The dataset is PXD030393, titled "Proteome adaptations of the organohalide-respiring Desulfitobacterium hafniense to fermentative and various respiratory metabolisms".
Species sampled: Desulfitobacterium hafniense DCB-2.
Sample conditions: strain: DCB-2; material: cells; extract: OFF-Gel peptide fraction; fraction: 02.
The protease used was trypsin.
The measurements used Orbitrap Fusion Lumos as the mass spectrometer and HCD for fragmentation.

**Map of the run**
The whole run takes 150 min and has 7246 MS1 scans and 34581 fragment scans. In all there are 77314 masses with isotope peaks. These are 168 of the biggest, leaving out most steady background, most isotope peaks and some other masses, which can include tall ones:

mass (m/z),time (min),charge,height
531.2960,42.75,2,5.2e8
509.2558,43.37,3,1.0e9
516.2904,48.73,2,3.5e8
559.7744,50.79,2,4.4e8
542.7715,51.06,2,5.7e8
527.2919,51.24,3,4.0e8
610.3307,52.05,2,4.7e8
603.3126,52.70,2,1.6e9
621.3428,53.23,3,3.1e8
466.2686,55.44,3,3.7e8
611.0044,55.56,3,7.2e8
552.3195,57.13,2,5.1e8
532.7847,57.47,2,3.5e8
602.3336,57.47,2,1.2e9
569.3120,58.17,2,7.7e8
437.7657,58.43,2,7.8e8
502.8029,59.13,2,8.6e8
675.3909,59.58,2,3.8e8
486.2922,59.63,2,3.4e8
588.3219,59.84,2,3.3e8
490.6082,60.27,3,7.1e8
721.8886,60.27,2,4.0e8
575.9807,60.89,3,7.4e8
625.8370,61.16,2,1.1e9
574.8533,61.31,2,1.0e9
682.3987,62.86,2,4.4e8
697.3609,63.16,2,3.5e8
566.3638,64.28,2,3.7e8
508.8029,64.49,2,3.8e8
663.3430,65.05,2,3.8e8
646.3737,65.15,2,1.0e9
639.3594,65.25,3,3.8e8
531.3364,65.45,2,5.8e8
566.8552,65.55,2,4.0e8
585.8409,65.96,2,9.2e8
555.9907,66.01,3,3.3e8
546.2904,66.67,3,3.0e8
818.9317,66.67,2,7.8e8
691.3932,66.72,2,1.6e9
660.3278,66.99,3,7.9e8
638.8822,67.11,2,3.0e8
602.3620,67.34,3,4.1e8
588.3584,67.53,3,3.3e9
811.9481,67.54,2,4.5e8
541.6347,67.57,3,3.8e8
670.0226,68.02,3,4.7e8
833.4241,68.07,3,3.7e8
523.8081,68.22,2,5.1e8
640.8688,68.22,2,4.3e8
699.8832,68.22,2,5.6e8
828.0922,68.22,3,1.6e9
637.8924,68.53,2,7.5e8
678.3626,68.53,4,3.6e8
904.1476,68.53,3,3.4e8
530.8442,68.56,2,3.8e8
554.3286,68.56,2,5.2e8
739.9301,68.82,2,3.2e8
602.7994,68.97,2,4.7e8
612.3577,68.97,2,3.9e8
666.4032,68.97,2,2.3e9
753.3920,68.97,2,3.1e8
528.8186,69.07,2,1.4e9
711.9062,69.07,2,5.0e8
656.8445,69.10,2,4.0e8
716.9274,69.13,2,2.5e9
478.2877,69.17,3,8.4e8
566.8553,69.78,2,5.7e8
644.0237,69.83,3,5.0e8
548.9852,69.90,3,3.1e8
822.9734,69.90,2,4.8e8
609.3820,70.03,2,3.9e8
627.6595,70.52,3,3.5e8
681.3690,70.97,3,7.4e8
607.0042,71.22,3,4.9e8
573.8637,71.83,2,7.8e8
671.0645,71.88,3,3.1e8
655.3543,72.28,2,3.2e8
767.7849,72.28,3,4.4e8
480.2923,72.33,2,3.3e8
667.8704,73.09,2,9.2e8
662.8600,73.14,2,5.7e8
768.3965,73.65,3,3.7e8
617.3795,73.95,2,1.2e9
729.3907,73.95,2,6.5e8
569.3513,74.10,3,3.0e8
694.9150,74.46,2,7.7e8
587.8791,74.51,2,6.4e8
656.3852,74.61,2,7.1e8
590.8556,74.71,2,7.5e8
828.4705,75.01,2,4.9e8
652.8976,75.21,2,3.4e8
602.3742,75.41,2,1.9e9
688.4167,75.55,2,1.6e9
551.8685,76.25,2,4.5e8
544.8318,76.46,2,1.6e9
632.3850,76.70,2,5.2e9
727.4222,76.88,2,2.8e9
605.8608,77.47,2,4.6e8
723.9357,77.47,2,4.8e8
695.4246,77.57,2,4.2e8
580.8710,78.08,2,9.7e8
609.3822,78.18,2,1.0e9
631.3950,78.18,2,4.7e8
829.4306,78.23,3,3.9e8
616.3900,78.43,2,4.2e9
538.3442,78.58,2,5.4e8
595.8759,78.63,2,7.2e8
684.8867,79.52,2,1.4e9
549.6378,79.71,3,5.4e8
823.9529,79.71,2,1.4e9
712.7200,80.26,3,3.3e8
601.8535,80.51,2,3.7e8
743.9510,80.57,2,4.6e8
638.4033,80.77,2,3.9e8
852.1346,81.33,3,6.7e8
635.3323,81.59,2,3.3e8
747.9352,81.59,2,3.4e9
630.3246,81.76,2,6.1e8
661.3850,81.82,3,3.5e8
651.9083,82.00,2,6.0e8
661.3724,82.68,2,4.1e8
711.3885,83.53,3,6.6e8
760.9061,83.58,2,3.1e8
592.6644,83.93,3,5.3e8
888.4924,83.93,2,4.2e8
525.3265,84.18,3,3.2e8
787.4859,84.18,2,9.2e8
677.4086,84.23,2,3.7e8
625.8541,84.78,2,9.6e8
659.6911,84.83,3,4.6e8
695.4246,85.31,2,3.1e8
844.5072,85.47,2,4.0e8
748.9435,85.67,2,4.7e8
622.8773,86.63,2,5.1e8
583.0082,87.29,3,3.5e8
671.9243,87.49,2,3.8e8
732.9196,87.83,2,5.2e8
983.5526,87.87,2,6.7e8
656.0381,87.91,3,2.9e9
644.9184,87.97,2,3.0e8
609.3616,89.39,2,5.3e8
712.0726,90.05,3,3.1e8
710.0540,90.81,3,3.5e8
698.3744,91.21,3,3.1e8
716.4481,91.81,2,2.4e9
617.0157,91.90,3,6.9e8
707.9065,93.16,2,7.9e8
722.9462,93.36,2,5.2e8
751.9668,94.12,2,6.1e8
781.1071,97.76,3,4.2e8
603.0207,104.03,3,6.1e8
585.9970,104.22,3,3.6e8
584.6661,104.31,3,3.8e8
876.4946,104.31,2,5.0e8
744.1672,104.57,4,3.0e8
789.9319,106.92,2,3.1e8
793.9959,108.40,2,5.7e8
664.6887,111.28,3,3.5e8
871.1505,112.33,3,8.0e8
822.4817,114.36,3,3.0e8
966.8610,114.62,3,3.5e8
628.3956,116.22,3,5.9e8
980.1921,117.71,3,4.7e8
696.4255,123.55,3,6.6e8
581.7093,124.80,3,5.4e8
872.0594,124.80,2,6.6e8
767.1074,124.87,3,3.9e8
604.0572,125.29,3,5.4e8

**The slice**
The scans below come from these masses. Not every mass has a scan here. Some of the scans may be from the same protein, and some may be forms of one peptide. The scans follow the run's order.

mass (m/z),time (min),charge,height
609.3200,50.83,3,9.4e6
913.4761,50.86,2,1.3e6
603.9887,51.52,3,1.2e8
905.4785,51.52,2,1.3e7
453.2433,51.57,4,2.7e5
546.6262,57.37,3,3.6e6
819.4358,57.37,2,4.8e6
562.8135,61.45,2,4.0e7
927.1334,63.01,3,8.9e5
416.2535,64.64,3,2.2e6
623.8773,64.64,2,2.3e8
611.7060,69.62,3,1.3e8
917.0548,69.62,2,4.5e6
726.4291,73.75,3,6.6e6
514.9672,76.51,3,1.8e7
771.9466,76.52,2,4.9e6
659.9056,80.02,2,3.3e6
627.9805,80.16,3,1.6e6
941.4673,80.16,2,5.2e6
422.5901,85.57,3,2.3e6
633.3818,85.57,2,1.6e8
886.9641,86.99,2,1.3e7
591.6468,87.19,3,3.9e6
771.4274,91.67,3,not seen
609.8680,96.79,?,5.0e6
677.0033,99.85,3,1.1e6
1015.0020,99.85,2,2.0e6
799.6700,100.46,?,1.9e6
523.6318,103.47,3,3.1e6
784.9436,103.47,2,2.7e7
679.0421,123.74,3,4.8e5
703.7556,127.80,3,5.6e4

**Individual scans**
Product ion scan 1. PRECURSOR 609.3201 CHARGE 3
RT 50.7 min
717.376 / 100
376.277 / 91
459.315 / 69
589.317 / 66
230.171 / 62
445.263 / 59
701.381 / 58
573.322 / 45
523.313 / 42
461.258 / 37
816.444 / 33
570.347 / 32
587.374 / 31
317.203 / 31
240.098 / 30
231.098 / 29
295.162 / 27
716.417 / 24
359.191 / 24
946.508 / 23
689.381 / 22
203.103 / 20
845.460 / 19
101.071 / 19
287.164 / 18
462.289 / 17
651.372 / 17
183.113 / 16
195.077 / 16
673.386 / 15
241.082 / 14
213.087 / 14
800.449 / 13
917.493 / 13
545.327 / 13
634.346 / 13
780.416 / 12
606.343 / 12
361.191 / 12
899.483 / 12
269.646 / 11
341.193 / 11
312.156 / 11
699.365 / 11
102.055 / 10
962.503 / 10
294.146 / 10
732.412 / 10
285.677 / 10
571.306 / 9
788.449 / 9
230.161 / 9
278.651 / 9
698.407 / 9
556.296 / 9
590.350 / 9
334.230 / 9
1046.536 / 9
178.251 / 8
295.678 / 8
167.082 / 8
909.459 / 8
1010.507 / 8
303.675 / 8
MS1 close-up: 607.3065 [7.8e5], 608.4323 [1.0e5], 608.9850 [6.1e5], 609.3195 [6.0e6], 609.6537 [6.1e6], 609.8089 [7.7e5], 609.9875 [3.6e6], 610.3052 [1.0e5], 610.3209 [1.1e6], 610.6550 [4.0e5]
Peak assignments: {"y1": 376.28, "b1": 317.20, "b2": 445.26, "b3": 573.32, "b4": 701.38, "b5": 800.45, "b3-17": 556.30, "a3": 545.33, "a4": 673.39, "imm(Q)": 101.07, "imm(E)": 102.06, "tag ion": 230.17}
Assignment: [TMT6plex]-SQQQVTEEQM[Dioxidation]K[TMT6plex]
Confidence in the match: 85%
From: Band 7 protein (Dhaf_3314, B8G2I2)

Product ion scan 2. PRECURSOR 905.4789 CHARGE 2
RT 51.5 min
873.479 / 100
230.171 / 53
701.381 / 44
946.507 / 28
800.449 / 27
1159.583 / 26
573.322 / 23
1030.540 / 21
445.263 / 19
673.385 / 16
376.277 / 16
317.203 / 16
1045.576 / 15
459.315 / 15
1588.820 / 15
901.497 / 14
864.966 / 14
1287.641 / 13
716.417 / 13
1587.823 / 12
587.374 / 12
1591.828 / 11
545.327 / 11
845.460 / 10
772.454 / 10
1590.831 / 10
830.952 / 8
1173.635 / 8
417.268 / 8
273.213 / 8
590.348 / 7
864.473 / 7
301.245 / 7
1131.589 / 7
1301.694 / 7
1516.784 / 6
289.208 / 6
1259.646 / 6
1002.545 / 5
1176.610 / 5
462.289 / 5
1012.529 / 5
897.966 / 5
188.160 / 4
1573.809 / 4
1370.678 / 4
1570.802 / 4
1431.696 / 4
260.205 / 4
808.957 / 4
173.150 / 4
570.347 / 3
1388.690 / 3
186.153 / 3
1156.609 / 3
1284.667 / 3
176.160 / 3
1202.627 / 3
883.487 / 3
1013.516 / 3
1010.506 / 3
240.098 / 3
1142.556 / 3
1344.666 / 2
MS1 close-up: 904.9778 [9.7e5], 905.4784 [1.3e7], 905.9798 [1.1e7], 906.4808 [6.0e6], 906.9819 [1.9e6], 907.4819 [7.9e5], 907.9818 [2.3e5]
Against scan 1, the neutral mass is about 16.00 Da lighter. Shared peaks include scan 1's b1, b2, b3, b4, b5 and y1.
Peak assignments: {"y1": 376.28, "y6": 1010.51, "b1": 317.20, "b2": 445.26, "b3": 573.32, "b4": 701.38, "b5": 800.45, "b6": 901.50, "b7": 1030.54, "b8": 1159.58, "b9": 1287.64, "y2-64": 459.32, "y3-64": 587.37, "y4-64": 716.42, "y5-64": 845.46, "y6-64": 946.51, "y7-64": 1045.58, "y8-64": 1173.64, "y9-64": 1301.69, "b6-18": 883.49, "b7-18": 1012.53, "b7-17": 1013.52, "b8-17": 1142.56, "b10-64": 1370.68, "a1": 289.21, "a2": 417.27, "a3": 545.33, "a4": 673.39, "a5": 772.45, "a7": 1002.55, "a8": 1131.59, "a9": 1259.65, "precursor-64^2": 873.48, "tag ion": 230.17}
Assignment: [TMT6plex]-SQQQVTEEQM[Oxidation]K[TMT6plex]
Confidence in the match: 99%
From: Band 7 protein (Dhaf_3314, B8G2I2)

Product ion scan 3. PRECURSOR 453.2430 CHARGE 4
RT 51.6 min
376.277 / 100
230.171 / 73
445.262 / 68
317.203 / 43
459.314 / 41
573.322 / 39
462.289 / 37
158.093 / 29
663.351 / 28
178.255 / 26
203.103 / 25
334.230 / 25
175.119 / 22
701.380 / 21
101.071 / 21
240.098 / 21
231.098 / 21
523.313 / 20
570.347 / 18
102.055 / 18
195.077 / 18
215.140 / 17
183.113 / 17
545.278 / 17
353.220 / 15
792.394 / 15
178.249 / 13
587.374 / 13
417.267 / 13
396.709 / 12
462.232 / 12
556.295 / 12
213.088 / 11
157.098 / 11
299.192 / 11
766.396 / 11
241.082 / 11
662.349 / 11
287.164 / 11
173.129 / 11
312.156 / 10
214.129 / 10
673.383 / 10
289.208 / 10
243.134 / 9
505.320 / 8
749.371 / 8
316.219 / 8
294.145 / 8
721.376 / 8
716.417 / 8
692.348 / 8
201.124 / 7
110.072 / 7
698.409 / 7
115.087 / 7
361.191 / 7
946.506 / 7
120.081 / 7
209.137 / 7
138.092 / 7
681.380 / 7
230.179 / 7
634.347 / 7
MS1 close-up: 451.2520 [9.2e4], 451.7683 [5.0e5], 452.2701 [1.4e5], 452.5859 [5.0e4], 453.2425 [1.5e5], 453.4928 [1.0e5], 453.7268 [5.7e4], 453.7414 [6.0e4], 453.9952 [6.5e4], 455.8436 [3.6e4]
Same neutral mass as scan 2, at another charge and at about the same time. Recurring here: that scan's b1, b2, b3, b4 and y1.
Peak assignments: {"y1": 376.28, "y2": 523.31, "b1": 317.20, "b2": 445.26, "b3": 573.32, "b4": 701.38, "y2-64": 459.31, "y3-64": 587.37, "y3-17": 634.35, "y4-64": 716.42, "y6-64": 946.51, "b3-17": 556.30, "a1": 289.21, "a2": 417.27, "a4": 673.38, "imm(Q)": 101.07, "imm(E)": 102.06, "tag ion": 230.17}
Assignment: [TMT6plex]-SQQQVTEEQM[Oxidation]K[TMT6plex]
Confidence in the match: 99%
From: Band 7 protein (Dhaf_3314, B8G2I2)

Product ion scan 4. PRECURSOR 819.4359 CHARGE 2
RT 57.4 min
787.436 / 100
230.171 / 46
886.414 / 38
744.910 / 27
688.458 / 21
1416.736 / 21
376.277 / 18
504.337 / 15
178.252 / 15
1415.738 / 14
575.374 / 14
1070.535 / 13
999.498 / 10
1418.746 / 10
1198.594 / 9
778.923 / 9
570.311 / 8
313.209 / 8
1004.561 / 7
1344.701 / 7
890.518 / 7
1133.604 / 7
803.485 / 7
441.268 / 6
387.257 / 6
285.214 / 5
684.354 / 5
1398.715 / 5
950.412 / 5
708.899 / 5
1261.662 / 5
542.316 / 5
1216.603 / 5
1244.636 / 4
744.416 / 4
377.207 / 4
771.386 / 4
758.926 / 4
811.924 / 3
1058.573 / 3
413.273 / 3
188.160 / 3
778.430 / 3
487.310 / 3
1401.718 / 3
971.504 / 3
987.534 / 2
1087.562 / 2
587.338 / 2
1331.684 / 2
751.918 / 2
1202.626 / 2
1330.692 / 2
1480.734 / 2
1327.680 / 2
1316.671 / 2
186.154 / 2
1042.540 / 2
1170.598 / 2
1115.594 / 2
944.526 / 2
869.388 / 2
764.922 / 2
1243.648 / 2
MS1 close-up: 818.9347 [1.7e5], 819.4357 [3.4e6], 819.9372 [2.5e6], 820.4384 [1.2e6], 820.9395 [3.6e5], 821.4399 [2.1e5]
Peak assignments: {"y1": 376.28, "y2": 504.34, "y3": 575.37, "y4": 688.46, "y5": 803.49, "y6": 890.52, "y7": 1004.56, "y8": 1133.60, "y9": 1261.66, "b1": 377.21, "b6": 950.41, "y2-17": 487.31, "y7-17": 987.53, "y8-18": 1115.59, "y9-18": 1243.65, "y9-17": 1244.64, "b2-64": 441.27, "b3-64": 570.31, "b4-64": 684.35, "b5-64": 771.39, "b6-64": 886.41, "b7-64": 999.50, "b8-64": 1070.54, "b9-64": 1198.59, "precursor-64^2": 787.44, "tag ion": 230.17}
Assignment: [TMT6plex]-M[Oxidation]QENSDLAQK[TMT6plex]
Confidence in the match: 99%
From: Transcriptional regulator (Dhaf_3585, B8FQR5)

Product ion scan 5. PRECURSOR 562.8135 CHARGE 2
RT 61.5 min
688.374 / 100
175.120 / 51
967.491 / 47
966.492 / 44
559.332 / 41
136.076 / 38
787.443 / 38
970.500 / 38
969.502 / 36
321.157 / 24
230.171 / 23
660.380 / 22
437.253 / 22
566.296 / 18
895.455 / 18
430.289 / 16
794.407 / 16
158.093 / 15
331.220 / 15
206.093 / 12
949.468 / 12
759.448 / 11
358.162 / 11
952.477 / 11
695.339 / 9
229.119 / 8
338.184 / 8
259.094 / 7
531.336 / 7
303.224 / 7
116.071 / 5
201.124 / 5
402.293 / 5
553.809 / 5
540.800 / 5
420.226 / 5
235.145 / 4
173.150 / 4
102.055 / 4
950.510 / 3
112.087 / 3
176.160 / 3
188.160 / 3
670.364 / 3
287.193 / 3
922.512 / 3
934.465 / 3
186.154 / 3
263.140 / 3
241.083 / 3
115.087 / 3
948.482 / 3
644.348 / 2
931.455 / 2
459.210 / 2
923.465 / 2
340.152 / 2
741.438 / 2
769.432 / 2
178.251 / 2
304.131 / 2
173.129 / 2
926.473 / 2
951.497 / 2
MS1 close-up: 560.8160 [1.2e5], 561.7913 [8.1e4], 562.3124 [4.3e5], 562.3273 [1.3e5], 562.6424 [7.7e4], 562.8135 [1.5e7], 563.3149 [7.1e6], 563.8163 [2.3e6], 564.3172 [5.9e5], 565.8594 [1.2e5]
Peak assignments: {"y1": 175.12, "y2": 338.18, "y3": 437.25, "y4": 566.30, "y5": 695.34, "y6": 794.41, "b1": 331.22, "b2": 430.29, "b3": 559.33, "b4": 688.37, "b5": 787.44, "b6": 950.51, "y1-17": 158.09, "y2-17": 321.16, "y3-17": 420.23, "b4-18": 670.36, "b5-18": 769.43, "a1": 303.22, "a2": 402.29, "a3": 531.34, "a4": 660.38, "a5": 759.45, "a6": 922.51, "precursor-18^2": 553.81, "VE-28 internal": 201.12, "VE internal": 229.12, "VY-28 internal": 235.15, "EE-18 internal": 241.08, "EE internal": 259.09, "VY internal": 263.14, "VEE-18 internal": 340.15, "VEE internal": 358.16, "imm(E)": 102.06, "imm(R-17)": 112.09, "imm(Y)": 136.08, "tag ion": 230.17}
Assignment: [TMT6plex]-TVEEVYR
Confidence in the match: 99%
From: Band 7 protein (Dhaf_3314, B8G2I2)

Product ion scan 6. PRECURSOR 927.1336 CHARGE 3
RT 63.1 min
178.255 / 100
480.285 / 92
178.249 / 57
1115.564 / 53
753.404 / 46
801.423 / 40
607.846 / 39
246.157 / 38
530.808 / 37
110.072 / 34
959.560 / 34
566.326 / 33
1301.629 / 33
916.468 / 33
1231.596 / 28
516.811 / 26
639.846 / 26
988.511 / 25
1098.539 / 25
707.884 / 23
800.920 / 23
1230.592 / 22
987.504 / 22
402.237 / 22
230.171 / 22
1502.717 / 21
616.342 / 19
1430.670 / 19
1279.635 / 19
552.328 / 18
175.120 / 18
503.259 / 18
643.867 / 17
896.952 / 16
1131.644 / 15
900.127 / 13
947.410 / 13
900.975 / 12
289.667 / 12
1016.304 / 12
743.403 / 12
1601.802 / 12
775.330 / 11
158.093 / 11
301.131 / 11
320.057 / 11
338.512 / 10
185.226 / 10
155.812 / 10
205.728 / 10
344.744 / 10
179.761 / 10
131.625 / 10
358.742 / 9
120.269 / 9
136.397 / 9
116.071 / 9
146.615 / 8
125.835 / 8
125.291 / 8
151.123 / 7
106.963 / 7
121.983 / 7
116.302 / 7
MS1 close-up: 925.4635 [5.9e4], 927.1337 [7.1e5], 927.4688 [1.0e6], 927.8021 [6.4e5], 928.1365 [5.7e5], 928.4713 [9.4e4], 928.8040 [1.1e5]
Peak assignments: {"y1": 175.12, "y2": 246.16, "y4": 503.26, "y5": 616.34, "y6": 753.40, "y7": 916.47, "y8": 987.50, "y9": 1115.56, "y10": 1230.59, "y11": 1301.63, "y12": 1430.67, "b2^2": 358.74, "b4": 959.56, "b4^2": 480.29, "b5^2": 530.81, "b6": 1131.64, "b6^2": 566.33, "b7^2": 639.85, "b12^2": 896.95, "y1-17": 158.09, "y9-17": 1098.54, "YH internal": 301.13, "imm(H)": 110.07, "tag ion": 230.17, "y8+i": 988.51, "y10+i": 1231.60}
Assignment: [TMT6plex]-K[TMT6plex]EQDTAM[Oxidation]AEADQAYHIQEAR
Confidence in the match: 99%
From: Band 7 protein (Dhaf_3314, B8G2I2)

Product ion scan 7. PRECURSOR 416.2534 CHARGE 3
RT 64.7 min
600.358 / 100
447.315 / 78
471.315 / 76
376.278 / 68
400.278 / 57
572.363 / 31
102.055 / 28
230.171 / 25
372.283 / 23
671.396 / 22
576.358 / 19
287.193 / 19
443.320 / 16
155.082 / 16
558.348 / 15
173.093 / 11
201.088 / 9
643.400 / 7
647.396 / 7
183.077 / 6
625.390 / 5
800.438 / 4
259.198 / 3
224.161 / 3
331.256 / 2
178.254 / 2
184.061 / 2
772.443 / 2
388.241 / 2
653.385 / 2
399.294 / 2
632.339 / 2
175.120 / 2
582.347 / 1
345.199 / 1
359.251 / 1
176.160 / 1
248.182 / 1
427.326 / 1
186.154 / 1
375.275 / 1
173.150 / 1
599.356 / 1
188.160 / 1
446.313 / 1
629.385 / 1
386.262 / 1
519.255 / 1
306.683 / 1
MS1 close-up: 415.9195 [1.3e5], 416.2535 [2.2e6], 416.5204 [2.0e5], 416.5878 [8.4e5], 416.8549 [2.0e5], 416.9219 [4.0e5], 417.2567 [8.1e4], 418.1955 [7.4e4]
Peak assignments: {"y1": 376.28, "y2": 447.32, "y2^2": 224.16, "y3": 576.36, "y4": 647.40, "b1": 287.19, "b2": 400.28, "b3": 471.32, "b4": 600.36, "b5": 671.40, "b6": 800.44, "y1-17": 359.25, "y3-18": 558.35, "y4-18": 629.39, "b4-18": 582.35, "b5-18": 653.39, "a1": 259.20, "a2": 372.28, "a3": 443.32, "a4": 572.36, "a5": 643.40, "a6": 772.44, "AE-28 internal": 173.09, "AE-18 internal": 183.08, "AE internal": 201.09, "imm(E)": 102.06, "tag ion": 230.17}
Assignment: [TMT6plex]-GLAEAEAK[TMT6plex]
Confidence in the match: 99%
From: Band 7 protein (Dhaf_3314, B8G2I2)

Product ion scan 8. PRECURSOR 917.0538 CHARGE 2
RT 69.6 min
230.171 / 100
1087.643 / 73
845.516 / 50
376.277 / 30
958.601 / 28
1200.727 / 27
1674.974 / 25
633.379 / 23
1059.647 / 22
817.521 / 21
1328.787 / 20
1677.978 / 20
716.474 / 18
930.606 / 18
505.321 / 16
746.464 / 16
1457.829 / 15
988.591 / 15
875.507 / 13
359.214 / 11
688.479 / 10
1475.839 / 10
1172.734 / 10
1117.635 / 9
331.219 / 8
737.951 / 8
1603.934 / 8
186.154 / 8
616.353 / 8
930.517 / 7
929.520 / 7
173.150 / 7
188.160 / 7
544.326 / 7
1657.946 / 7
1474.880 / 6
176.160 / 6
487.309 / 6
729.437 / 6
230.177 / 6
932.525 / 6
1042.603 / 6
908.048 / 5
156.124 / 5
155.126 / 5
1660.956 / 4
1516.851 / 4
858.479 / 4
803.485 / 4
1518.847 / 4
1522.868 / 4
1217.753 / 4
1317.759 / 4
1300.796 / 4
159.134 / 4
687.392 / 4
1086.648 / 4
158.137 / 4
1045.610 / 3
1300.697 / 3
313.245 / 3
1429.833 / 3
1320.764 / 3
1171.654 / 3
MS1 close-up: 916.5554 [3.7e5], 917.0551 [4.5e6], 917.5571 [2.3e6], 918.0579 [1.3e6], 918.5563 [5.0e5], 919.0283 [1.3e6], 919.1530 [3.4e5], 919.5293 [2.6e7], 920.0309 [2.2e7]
Peak assignments: {"y1": 376.28, "y2": 505.32, "y3": 633.38, "y4": 746.46, "y5": 875.51, "y6": 988.59, "y7": 1117.64, "y8^2": 737.95, "b1": 359.21, "b2": 716.47, "b3": 845.52, "b4": 958.60, "b5": 1087.64, "b5^2": 544.33, "b6": 1200.73, "b7": 1328.79, "b8": 1457.83, "y2-18": 487.31, "y3-17": 616.35, "y4-17": 729.44, "y5-17": 858.48, "a1": 331.22, "a2": 688.48, "a3": 817.52, "a4": 930.61, "a5": 1059.65, "a6": 1172.73, "a7": 1300.80, "a8": 1429.83, "precursor-18^2": 908.05, "tag ion": 230.17}
Assignment: [TMT6plex]-EK[TMT6plex]EIEIQEK[TMT6plex]
Confidence in the match: 99%
From: Band 7 protein (Dhaf_3314, B8G2I2)

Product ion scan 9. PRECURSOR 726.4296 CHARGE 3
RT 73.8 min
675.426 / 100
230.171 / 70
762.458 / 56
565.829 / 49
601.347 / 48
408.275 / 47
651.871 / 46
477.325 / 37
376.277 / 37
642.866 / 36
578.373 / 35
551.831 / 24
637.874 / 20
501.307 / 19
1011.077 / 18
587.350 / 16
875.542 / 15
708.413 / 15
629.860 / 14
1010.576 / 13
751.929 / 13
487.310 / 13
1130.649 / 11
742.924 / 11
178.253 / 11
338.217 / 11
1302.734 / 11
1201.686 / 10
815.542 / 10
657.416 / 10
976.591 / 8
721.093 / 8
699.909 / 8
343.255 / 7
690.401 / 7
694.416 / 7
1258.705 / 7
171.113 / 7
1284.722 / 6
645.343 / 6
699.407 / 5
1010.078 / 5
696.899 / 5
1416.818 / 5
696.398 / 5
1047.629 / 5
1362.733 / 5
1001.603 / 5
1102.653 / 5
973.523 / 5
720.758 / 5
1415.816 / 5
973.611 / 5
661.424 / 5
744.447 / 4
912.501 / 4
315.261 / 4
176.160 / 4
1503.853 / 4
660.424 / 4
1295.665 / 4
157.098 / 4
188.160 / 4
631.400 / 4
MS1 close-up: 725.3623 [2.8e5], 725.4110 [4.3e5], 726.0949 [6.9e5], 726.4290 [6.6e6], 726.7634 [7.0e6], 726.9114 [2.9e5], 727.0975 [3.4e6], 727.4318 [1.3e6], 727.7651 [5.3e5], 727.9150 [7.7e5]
Peak assignments: {"y1": 376.28, "y2": 477.33, "y3": 578.37, "y4": 675.43, "y4^2": 338.22, "y5": 762.46, "y6": 875.54, "y7": 976.59, "y8": 1047.63, "y11": 1362.73, "b1": 343.26, "b3": 815.54, "b3^2": 408.28, "b5": 1001.60, "b5^2": 501.31, "b6": 1130.65, "b6^2": 565.83, "b7": 1201.69, "b7^2": 601.35, "b8": 1302.73, "b8^2": 651.87, "b9": 1415.82, "b9^2": 708.41, "b10^2": 751.93, "y4-18": 657.42, "y5-18": 744.45, "b8-18": 1284.72, "b8-18^2": 642.87, "b9-18^2": 699.41, "b10-18^2": 742.92, "a1": 315.26, "a5": 973.61, "a6": 1102.65, "precursor-17^3": 720.76, "tag ion": 230.17, "b9-18^2+i": 699.91, "precursor-17^3+i": 721.09, "b9+i": 1416.82}
Assignment: [TMT6plex]-LK[TMT6plex]DGEEATLSPTTK[TMT6plex]
Confidence in the match: 99%
From: Carboxyl-terminal protease (Dhaf_4739, B8FYY2)

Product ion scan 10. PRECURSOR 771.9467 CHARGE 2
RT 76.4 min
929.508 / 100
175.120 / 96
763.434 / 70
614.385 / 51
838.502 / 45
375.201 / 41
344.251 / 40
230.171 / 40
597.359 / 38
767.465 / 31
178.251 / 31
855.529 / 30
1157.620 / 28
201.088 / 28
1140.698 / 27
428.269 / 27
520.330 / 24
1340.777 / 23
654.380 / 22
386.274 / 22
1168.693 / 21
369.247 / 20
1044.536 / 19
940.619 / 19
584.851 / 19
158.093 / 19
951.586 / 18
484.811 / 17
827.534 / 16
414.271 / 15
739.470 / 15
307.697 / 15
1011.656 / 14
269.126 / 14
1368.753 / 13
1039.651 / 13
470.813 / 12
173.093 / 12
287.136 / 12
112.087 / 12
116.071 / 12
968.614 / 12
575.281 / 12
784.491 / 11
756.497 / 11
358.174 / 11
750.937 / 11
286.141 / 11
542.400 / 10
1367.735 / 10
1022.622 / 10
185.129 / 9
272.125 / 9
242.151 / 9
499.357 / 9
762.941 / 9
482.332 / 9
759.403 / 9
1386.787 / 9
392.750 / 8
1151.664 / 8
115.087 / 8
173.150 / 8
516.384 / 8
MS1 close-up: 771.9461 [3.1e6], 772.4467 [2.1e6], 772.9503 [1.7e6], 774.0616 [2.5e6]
Peak assignments: {"y1": 175.12, "y3": 375.20, "y5": 575.28, "y7": 759.40, "y9": 929.51, "y10": 1044.54, "y11": 1157.62, "b1": 386.27, "b2": 499.36, "b3": 614.39, "b5": 784.49, "b6": 855.53, "b6^2": 428.27, "b7": 968.61, "b7^2": 484.81, "b8": 1039.65, "b8^2": 520.33, "b9": 1168.69, "b9^2": 584.85, "y1-17": 158.09, "y2-17": 287.14, "y3-17": 358.17, "b2-17": 482.33, "b3-17": 597.36, "b4-17": 654.38, "b5-17": 767.47, "b6-17": 838.50, "b7-17": 951.59, "b8-17": 1022.62, "b9-17": 1151.66, "a5": 756.50, "a6": 827.53, "a7": 940.62, "a8": 1011.66, "a9": 1140.70, "precursor-18^2": 762.94, "precursor-17^2": 763.43, "AE-28 internal": 173.09, "LA internal": 185.13, "AE internal": 201.09, "GLA internal": 242.15, "AEA internal": 272.13, "LDG internal": 286.14, "imm(R-17)": 112.09, "tag ion": 230.17}
Assignment: [TMT6plex]-RLDGLAIAEAER
Confidence in the match: 99%
From: Band 7 protein (Dhaf_3314, B8G2I2)

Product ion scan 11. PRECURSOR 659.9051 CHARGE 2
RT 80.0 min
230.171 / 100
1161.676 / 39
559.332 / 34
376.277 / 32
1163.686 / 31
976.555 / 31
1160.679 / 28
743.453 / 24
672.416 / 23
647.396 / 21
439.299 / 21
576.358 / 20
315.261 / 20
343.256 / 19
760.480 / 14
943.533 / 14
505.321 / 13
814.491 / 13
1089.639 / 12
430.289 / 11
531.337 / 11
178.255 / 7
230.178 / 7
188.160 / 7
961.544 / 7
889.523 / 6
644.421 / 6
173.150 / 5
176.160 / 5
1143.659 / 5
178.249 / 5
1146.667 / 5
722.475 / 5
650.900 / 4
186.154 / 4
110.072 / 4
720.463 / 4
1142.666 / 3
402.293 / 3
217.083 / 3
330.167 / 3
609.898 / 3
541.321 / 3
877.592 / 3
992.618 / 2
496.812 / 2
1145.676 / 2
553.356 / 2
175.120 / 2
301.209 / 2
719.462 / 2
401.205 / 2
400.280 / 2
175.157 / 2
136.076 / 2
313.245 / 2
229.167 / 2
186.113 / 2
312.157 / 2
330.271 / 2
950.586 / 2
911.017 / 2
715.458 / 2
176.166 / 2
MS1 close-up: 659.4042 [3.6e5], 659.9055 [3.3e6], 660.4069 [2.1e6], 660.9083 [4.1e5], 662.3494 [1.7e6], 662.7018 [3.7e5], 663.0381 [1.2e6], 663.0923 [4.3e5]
Peak assignments: {"y1": 376.28, "y2": 505.32, "y3": 576.36, "y4": 647.40, "y5": 760.48, "y6": 889.52, "b2": 430.29, "b3": 559.33, "b4": 672.42, "b5": 743.45, "b6": 814.49, "b7": 943.53, "b3-18": 541.32, "a2": 402.29, "a3": 531.34, "a4": 644.42, "a5": 715.46, "precursor-18^2": 650.90, "tag ion": 230.17}
Assignment: [TMT6plex]-SIELAAEK[TMT6plex]
Confidence in the match: 40%
Close rivals: [TMT6plex]-SIELAEAK[TMT6plex] (20%); [TMT6plex]-ISELAEAK[TMT6plex] (15%)

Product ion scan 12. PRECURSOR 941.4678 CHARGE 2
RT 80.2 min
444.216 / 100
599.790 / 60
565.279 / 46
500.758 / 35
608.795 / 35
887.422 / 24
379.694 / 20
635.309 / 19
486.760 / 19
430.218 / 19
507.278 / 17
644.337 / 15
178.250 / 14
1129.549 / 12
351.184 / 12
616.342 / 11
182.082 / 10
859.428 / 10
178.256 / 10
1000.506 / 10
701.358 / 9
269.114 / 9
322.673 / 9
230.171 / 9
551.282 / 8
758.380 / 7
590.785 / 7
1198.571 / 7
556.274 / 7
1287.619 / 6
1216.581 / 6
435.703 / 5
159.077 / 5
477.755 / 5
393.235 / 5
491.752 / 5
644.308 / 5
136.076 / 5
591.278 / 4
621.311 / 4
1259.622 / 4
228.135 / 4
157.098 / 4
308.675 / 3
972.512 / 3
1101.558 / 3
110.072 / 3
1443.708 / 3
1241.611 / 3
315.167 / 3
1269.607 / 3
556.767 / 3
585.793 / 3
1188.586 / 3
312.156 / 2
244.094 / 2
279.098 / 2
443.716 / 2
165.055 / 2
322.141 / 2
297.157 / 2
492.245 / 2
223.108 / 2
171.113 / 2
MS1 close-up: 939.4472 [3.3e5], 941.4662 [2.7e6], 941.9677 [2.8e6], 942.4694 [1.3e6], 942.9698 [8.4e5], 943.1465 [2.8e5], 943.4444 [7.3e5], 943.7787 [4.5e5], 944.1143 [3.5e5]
Peak assignments: {"y1": 182.08, "y2": 269.11, "b1": 393.24, "b2": 507.28, "b3": 644.34, "b4": 701.36, "b5": 758.38, "b6": 887.42, "b7": 1000.51, "b8": 1129.55, "b8^2": 565.28, "b9": 1216.58, "b9^2": 608.80, "b10": 1287.62, "b10^2": 644.31, "b12": 1443.71, "y3-18": 322.14, "b8-18^2": 556.27, "b8-17^2": 556.77, "b9-18": 1198.57, "b9-18^2": 599.79, "b10-18": 1269.61, "b10-18^2": 635.31, "a3": 616.34, "a6": 859.43, "a7": 972.51, "a8": 1101.56, "a9": 1188.59, "a10": 1259.62, "VG internal": 157.10, "SA internal": 159.08, "AV internal": 171.11, "AVG internal": 228.14, "GGE internal": 244.09, "SAVG internal": 315.17, "imm(H)": 110.07, "imm(Y)": 136.08, "tag ion": 230.17}
Assignment: [TMT6plex]-YNHGGELESAVGVASY
Confidence in the match: 99%
From: Carboxyl-terminal protease (Dhaf_4739, B8FYY2)

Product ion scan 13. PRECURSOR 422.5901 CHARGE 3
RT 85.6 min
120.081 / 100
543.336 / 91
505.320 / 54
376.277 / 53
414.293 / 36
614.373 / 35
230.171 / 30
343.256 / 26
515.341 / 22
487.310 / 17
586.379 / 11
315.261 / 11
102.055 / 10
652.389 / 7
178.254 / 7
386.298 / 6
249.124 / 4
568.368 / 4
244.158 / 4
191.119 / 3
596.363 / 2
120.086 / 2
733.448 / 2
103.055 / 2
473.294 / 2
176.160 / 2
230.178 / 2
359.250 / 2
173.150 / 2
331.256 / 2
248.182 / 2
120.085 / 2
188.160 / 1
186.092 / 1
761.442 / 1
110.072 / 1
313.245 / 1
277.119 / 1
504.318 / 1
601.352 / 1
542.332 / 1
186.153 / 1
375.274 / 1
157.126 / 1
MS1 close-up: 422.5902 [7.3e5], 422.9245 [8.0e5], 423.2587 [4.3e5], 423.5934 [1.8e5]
Peak assignments: {"y1": 376.28, "y2": 505.32, "y3": 652.39, "b1": 343.26, "b2": 414.29, "b3": 543.34, "b4": 614.37, "b5": 761.44, "y1-17": 359.25, "y2-18": 487.31, "y2-18^2": 244.16, "b4-18": 596.36, "a1": 315.26, "a2": 386.30, "a3": 515.34, "a4": 586.38, "a5": 733.45, "FE-28 internal": 249.12, "FE internal": 277.12, "imm(E)": 102.06, "imm(F)": 120.08, "tag ion": 230.17}
Assignment: [TMT6plex]-LAEAFEK[TMT6plex]
Confidence in the match: 98%
From: Band 7 protein (Dhaf_3314, B8G2I2)

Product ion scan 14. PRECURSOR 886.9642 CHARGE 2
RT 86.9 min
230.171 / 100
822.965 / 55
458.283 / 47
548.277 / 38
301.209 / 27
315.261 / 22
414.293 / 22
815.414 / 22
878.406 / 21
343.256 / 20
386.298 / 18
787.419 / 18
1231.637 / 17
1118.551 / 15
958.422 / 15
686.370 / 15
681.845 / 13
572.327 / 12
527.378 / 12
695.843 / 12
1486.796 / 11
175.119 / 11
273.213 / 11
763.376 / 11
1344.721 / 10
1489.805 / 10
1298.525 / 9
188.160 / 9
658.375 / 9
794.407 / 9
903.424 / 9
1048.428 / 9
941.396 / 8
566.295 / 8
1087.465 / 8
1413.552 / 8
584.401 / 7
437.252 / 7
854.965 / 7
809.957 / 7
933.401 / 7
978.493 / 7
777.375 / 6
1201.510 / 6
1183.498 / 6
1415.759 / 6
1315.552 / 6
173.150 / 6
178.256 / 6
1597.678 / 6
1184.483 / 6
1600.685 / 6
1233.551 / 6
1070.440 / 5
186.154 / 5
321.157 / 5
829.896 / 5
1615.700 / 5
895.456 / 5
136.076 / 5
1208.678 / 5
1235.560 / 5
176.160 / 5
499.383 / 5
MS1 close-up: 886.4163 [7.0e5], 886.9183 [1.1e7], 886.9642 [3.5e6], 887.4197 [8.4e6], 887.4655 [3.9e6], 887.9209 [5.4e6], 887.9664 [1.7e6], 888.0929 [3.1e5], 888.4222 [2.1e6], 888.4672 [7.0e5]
Relative to scan 5, the neutral mass is about 648.30 Da heavier. Shared peaks include scan 5's y1, y3, y4 and y6.
Peak assignments: {"y1": 175.12, "y3": 437.25, "y4": 566.30, "y6": 794.41, "y7": 895.46, "b1": 301.21, "b2": 414.29, "b3": 527.38, "b4": 584.40, "y2-17": 321.16, "y6-17": 777.38, "y8-64": 978.49, "a1": 273.21, "a2": 386.30, "a3": 499.38, "precursor-64^2": 854.97, "imm(Y)": 136.08, "tag ion": 230.17}
Assignment: [TMT6plex]-AILGM[Oxidation]M[Oxidation]TVEEVYR
Confidence in the match: 99%
From: Band 7 protein (Dhaf_3314, B8G2I2)

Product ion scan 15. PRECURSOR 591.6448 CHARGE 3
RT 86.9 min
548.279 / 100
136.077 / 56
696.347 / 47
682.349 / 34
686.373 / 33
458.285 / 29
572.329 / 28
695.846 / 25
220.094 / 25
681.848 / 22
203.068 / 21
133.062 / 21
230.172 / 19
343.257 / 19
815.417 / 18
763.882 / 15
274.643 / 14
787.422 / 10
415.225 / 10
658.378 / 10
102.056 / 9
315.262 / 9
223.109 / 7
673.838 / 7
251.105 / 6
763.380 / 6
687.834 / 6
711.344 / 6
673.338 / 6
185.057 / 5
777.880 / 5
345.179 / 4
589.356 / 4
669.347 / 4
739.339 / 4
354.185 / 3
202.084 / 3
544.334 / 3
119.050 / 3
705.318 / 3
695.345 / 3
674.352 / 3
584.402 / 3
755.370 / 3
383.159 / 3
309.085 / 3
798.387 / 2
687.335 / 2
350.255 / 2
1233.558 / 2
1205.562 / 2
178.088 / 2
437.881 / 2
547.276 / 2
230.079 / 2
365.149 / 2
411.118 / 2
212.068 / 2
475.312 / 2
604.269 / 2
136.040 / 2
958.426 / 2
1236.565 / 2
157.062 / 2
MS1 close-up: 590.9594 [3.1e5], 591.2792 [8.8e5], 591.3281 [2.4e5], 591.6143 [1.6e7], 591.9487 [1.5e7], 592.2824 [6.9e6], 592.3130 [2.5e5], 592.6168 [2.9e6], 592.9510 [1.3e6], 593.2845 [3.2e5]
Peak assignments: {"y5": 695.35, "b4": 584.40, "y4-18": 548.28, "y4-18^2": 274.64, "imm(E)": 102.06, "imm(Y)": 136.08, "tag ion": 230.17}
Assignment: [TMT6plex]-AILGM[Oxidation]M[Oxidation]TVEEVYR
Confidence in the match: 60%
From: Band 7 protein (Dhaf_3314, B8G2I2), if the peptide is right

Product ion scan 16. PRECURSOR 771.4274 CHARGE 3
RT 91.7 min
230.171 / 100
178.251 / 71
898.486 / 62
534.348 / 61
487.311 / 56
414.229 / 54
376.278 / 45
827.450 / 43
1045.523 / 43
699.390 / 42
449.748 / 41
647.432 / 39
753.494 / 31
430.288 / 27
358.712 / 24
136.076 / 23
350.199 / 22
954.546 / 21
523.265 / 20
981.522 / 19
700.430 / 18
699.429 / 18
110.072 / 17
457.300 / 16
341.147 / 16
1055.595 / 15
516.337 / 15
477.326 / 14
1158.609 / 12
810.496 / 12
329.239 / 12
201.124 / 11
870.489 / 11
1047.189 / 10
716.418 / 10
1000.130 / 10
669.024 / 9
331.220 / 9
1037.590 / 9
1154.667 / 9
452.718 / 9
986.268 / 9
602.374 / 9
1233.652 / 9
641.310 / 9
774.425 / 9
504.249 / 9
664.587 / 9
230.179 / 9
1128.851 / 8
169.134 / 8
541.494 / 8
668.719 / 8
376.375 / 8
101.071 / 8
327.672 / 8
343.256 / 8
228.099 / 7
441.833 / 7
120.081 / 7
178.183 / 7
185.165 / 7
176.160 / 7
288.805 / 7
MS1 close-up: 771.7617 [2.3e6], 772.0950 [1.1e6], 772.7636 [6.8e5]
Peak assignments: {"y1": 376.28, "y2": 477.33, "y3": 534.35, "y4": 647.43, "y5": 810.50, "y7": 954.55, "y8": 1055.60, "y9": 1154.67, "b1": 331.22, "b2": 430.29, "b3": 487.31, "b5": 699.39, "b6": 827.45, "b7": 898.49, "b8": 1045.52, "b9": 1158.61, "y3-18": 516.34, "y8-18": 1037.59, "b8-64": 981.52, "a7": 870.49, "VT internal": 201.12, "PDQ internal": 341.15, "imm(Q)": 101.07, "imm(Y)": 136.08, "tag ion": 230.17}
Assignment: [TMT6plex]-TVGPDQAM[Oxidation]IVTGSYLGTK[TMT6plex]
Confidence in the match: 99%
From: Band 7 protein (Dhaf_3314, B8G2I2)

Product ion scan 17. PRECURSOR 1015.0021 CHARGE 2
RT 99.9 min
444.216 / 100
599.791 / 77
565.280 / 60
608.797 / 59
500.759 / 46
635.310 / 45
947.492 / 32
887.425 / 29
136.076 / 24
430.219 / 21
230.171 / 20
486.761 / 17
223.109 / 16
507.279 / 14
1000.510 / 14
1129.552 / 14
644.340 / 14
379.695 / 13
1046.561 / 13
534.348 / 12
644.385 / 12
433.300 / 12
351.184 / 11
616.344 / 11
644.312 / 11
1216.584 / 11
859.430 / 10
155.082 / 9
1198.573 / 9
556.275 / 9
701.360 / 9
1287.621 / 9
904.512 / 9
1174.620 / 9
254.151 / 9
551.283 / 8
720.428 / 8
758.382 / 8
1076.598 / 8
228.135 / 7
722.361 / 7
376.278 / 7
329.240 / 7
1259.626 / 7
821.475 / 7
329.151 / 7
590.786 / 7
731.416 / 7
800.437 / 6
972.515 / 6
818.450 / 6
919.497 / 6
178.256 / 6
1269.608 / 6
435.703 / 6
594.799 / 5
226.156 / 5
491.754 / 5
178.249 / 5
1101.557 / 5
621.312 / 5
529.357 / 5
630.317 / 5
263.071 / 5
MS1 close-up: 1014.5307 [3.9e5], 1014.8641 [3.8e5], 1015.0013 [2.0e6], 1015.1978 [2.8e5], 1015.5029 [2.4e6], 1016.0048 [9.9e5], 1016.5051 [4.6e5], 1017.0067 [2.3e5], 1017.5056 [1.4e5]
Compared with scan 12, this peptide measures about 147.07 Da heavier. Recurring here: that scan's b6, b7, b8, b8^2, b9, b9^2, b10 and b10^2. Moved by the same mass: that scan's y1 to 329.15 (y2 here).
Peak assignments: {"y2": 329.15, "b2": 507.28, "b3": 644.34, "b4": 701.36, "b5": 758.38, "b6": 887.43, "b7": 1000.51, "b8": 1129.55, "b8^2": 565.28, "b9": 1216.58, "b9^2": 608.80, "b10": 1287.62, "b10^2": 644.31, "b12^2": 722.36, "b8-18^2": 556.28, "b9-18": 1198.57, "b9-18^2": 599.79, "b10-18": 1269.61, "b10-18^2": 635.31, "a3": 616.34, "a6": 859.43, "a7": 972.52, "a8": 1101.56, "a10": 1259.63, "AVG internal": 228.14, "imm(Y)": 136.08, "tag ion": 230.17}
Assignment: [TMT6plex]-YNHGGELESAVGVASYF
Confidence in the match: 99%
From: Carboxyl-terminal protease (Dhaf_4739, B8FYY2)

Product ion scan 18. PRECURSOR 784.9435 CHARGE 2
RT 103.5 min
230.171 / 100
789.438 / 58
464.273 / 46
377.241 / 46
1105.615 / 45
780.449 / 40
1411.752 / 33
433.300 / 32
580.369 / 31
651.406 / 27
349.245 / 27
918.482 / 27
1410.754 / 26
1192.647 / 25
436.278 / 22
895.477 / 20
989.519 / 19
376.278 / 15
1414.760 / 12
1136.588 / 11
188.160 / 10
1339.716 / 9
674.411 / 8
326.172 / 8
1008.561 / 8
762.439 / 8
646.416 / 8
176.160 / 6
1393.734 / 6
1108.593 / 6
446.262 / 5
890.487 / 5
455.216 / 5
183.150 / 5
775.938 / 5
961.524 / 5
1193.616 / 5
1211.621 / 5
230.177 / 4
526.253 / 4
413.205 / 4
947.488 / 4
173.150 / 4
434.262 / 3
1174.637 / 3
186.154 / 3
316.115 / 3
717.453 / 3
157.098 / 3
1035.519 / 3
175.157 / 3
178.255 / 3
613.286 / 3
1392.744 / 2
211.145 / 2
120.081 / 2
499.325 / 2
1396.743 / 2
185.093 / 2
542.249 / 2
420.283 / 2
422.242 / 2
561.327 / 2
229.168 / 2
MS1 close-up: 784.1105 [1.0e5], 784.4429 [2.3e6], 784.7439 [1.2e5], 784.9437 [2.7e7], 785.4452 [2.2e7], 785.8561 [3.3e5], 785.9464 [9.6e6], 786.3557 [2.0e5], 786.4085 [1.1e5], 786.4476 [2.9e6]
Peak assignments: {"y1": 376.28, "y2": 433.30, "y3": 580.37, "y4": 651.41, "y5": 780.45, "y6": 895.48, "y7": 1008.56, "y8": 1105.62, "y9": 1192.65, "b1": 377.24, "b2": 464.27, "b3": 561.33, "b4": 674.41, "b5": 789.44, "b6": 918.48, "b7": 989.52, "b8": 1136.59, "b9": 1193.62, "y5-18": 762.44, "y9-18": 1174.64, "b2-18": 446.26, "a1": 349.25, "a2": 436.28, "a4": 646.42, "a6": 890.49, "a7": 961.52, "a8": 1108.59, "precursor-18^2": 775.94, "SP-28 internal": 157.10, "PL-28 internal": 183.15, "SP internal": 185.09, "PL internal": 211.15, "DEA internal": 316.12, "PLD internal": 326.17, "SPLD internal": 413.21, "PLDE internal": 455.22, "PLDEA internal": 526.25, "imm(F)": 120.08, "tag ion": 230.17}
Assignment: [TMT6plex]-FSPLDEAFGK[TMT6plex]
Confidence in the match: 99%
From: Radical sam protein, putative (Dhaf_4340, B8FUS5)

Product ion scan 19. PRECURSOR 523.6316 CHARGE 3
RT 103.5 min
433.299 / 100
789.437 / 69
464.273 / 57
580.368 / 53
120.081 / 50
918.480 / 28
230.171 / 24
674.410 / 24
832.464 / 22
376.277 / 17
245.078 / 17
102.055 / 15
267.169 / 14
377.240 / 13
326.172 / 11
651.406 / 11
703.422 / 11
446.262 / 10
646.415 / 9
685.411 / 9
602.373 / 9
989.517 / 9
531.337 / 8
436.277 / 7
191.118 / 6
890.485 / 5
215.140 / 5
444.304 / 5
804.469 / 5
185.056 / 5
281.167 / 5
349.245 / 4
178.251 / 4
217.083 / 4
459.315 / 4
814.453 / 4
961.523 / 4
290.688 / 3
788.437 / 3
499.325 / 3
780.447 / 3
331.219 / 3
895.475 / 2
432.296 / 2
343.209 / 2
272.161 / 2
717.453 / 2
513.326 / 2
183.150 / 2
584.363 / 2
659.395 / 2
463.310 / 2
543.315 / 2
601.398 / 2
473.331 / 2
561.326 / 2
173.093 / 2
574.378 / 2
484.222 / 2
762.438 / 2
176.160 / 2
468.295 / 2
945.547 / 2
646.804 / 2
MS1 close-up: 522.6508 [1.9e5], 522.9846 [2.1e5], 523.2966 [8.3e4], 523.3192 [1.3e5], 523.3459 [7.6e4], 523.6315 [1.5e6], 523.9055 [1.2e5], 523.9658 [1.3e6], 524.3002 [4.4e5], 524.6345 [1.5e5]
The same neutral mass as scan 18, at another charge and at about the same time. Recurring here: scan 18's b6, b7, y1, y2, y3, y4, y5 and y6.
Peak assignments: {"y1": 376.28, "y2": 433.30, "y3": 580.37, "y3^2": 290.69, "y4": 651.41, "y5": 780.45, "y6": 895.48, "b1": 377.24, "b2": 464.27, "b3": 561.33, "b4": 674.41, "b5": 789.44, "b6": 918.48, "b7": 989.52, "y5-18": 762.44, "b2-18": 446.26, "b3-18": 543.32, "a1": 349.25, "a2": 436.28, "a4": 646.42, "a6": 890.49, "a7": 961.52, "DE-28 internal": 217.08, "DE internal": 245.08, "PLD internal": 326.17, "imm(E)": 102.06, "imm(F)": 120.08, "tag ion": 230.17}
Assignment: [TMT6plex]-FSPLDEAFGK[TMT6plex]
Confidence in the match: 99%
From: Radical sam protein, putative (Dhaf_4340, B8FUS5)

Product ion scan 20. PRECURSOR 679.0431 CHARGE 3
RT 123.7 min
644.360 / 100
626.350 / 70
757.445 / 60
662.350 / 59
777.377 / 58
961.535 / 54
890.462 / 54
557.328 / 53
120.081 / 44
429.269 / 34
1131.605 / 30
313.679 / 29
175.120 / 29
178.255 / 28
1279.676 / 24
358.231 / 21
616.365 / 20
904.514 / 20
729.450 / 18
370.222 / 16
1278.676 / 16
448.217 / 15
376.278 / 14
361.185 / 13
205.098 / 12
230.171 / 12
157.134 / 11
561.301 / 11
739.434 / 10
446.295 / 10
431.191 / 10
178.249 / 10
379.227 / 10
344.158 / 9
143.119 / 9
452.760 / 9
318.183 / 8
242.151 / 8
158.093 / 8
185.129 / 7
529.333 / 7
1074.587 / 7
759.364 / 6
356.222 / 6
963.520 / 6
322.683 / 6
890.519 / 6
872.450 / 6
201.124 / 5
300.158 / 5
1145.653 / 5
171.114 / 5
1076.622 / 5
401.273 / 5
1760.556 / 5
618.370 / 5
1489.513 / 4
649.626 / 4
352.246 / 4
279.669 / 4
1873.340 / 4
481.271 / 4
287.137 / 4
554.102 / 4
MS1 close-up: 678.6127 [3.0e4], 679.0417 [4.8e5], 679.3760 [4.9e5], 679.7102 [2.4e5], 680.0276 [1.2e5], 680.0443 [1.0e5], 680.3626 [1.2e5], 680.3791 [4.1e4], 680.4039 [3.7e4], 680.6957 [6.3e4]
Peak assignments: {"y1": 175.12, "y3": 361.19, "y4": 448.22, "y5": 561.30, "y6": 662.35, "y7": 777.38, "y8": 890.46, "y10": 1074.59, "y11": 1131.61, "y12": 1278.68, "b2": 358.23, "b3": 429.27, "b4": 557.33, "b5": 644.36, "b6": 757.45, "b7": 904.51, "b8": 961.54, "b10": 1145.65, "y1-17": 158.09, "y2-17": 287.14, "y3-17": 344.16, "y4-17": 431.19, "y7-18": 759.36, "y8-18": 872.45, "b5-18": 626.35, "b6-18": 739.43, "a3": 401.27, "a4": 529.33, "a5": 616.37, "a6": 729.45, "GL-28 internal": 143.12, "LA-28 internal": 157.13, "GL internal": 171.11, "LA internal": 185.13, "SI internal": 201.12, "FG internal": 205.10, "GLA internal": 242.15, "AID internal": 300.16, "IFG internal": 318.18, "imm(F)": 120.08, "tag ion": 230.17, "y12+i": 1279.68}
Assignment: [TMT6plex]-GAAQSIFGLAIDTLSGER
Confidence in the match: 99%
From: DUF4179 domain-containing protein (Dhaf_3597, B8FQS7)

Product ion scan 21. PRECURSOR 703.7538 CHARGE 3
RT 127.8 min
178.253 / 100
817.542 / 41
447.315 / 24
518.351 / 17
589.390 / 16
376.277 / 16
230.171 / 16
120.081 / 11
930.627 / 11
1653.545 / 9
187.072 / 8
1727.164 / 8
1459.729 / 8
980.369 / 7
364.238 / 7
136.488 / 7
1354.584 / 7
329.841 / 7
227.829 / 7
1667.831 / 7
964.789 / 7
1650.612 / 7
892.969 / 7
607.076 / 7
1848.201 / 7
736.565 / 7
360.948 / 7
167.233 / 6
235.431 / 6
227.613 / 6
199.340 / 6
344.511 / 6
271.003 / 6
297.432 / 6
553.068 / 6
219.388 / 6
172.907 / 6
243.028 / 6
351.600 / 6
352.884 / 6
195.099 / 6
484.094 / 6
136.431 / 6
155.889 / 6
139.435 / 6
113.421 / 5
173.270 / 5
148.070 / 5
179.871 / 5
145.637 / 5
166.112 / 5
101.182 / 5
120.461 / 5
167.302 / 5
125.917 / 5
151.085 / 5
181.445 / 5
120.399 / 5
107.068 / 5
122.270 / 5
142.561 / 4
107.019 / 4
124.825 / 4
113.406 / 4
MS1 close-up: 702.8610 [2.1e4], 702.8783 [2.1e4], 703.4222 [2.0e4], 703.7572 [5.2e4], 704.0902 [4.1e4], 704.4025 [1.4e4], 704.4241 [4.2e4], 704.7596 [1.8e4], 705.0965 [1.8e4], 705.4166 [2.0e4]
Peak assignments: {"y1": 376.28, "y2": 447.32, "y3": 518.35, "y4": 589.39, "b5": 817.54, "b6": 930.63, "imm(F)": 120.08, "tag ion": 230.17}
Assignment: [TMT6plex]-LTFLLLGEDAAFAAAK[TMT6plex]
Confidence in the match: 90%
From: Extracellular solute-binding protein family 5 (Dhaf_0035, B8FXZ9)

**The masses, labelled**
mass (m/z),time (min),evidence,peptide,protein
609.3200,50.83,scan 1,[TMT6plex]-SQQQVTEEQM[Dioxidation]K[TMT6plex],Band 7 protein (B8G2I2)
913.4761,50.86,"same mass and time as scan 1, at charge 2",[TMT6plex]-SQQQVTEEQM[Dioxidation]K[TMT6plex],Band 7 protein (B8G2I2)
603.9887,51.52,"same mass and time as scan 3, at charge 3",[TMT6plex]-SQQQVTEEQM[Oxidation]K[TMT6plex],Band 7 protein (B8G2I2)
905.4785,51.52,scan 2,[TMT6plex]-SQQQVTEEQM[Oxidation]K[TMT6plex],Band 7 protein (B8G2I2)
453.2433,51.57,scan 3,[TMT6plex]-SQQQVTEEQM[Oxidation]K[TMT6plex],Band 7 protein (B8G2I2)
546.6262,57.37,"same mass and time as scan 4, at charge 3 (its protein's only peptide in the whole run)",[TMT6plex]-M[Oxidation]QENSDLAQK[TMT6plex],Transcriptional regulator (B8FQR5) (rests on one peptide)
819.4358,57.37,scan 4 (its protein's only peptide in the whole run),[TMT6plex]-M[Oxidation]QENSDLAQK[TMT6plex],Transcriptional regulator (B8FQR5) (rests on one peptide)
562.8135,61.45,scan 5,[TMT6plex]-TVEEVYR,Band 7 protein (B8G2I2)
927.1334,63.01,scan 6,[TMT6plex]-K[TMT6plex]EQDTAM[Oxidation]AEADQAYHIQEAR,Band 7 protein (B8G2I2)
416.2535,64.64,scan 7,[TMT6plex]-GLAEAEAK[TMT6plex],Band 7 protein (B8G2I2)
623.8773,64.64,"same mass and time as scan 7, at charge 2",[TMT6plex]-GLAEAEAK[TMT6plex],Band 7 protein (B8G2I2)
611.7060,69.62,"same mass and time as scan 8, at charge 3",[TMT6plex]-EK[TMT6plex]EIEIQEK[TMT6plex],Band 7 protein (B8G2I2)
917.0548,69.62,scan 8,[TMT6plex]-EK[TMT6plex]EIEIQEK[TMT6plex],Band 7 protein (B8G2I2)
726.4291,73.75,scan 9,[TMT6plex]-LK[TMT6plex]DGEEATLSPTTK[TMT6plex],Carboxyl-terminal protease (B8FYY2)
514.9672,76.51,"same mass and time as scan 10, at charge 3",[TMT6plex]-RLDGLAIAEAER,Band 7 protein (B8G2I2)
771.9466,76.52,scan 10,[TMT6plex]-RLDGLAIAEAER,Band 7 protein (B8G2I2)
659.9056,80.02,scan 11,[TMT6plex]-SIELAAEK[TMT6plex] (only a guess),-
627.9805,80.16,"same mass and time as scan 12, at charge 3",[TMT6plex]-YNHGGELESAVGVASY,Carboxyl-terminal protease (B8FYY2)
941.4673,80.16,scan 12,[TMT6plex]-YNHGGELESAVGVASY,Carboxyl-terminal protease (B8FYY2)
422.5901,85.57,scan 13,[TMT6plex]-LAEAFEK[TMT6plex],Band 7 protein (B8G2I2)
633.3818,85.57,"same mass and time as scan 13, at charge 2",[TMT6plex]-LAEAFEK[TMT6plex],Band 7 protein (B8G2I2)
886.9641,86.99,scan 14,[TMT6plex]-AILGM[Oxidation]M[Oxidation]TVEEVYR,Band 7 protein (B8G2I2)
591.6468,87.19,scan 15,[TMT6plex]-AILGM[Oxidation]M[Oxidation]TVEEVYR (uncertain),"Band 7 protein (B8G2I2), if the peptide is right"
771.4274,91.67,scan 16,[TMT6plex]-TVGPDQAM[Oxidation]IVTGSYLGTK[TMT6plex],Band 7 protein (B8G2I2)
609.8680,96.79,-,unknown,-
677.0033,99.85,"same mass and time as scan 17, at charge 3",[TMT6plex]-YNHGGELESAVGVASYF,Carboxyl-terminal protease (B8FYY2)
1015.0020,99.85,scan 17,[TMT6plex]-YNHGGELESAVGVASYF,Carboxyl-terminal protease (B8FYY2)
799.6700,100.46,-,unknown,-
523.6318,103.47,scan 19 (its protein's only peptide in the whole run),[TMT6plex]-FSPLDEAFGK[TMT6plex],"Radical sam protein, putative (B8FUS5) (rests on one peptide)"
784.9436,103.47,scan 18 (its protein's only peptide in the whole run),[TMT6plex]-FSPLDEAFGK[TMT6plex],"Radical sam protein, putative (B8FUS5) (rests on one peptide)"
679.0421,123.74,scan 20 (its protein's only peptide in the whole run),[TMT6plex]-GAAQSIFGLAIDTLSGER,DUF4179 domain-containing protein (B8FQS7) (rests on one peptide)
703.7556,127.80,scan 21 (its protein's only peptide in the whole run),[TMT6plex]-LTFLLLGEDAAFAAAK[TMT6plex],Extracellular solute-binding protein family 5 (B8FXZ9) (rests on one peptide)

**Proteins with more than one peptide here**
- Scans 1, 2, 3, 5, 6, 7, 8, 10, 13, 14 and 16: 9 peptides of Band 7 protein (Dhaf_3314, B8G2I2). These scans cover residues 28-45, 144-156, 259-289, 296-304, 362-373, 387-394 and 397-403 of its 495 residues. Scan 15 may belong here too.
- Scans 9, 12 and 17: 3 peptides of Carboxyl-terminal protease (Dhaf_4739, B8FYY2). These scans cover residues 240-256 and 364-377 of its 395 residues.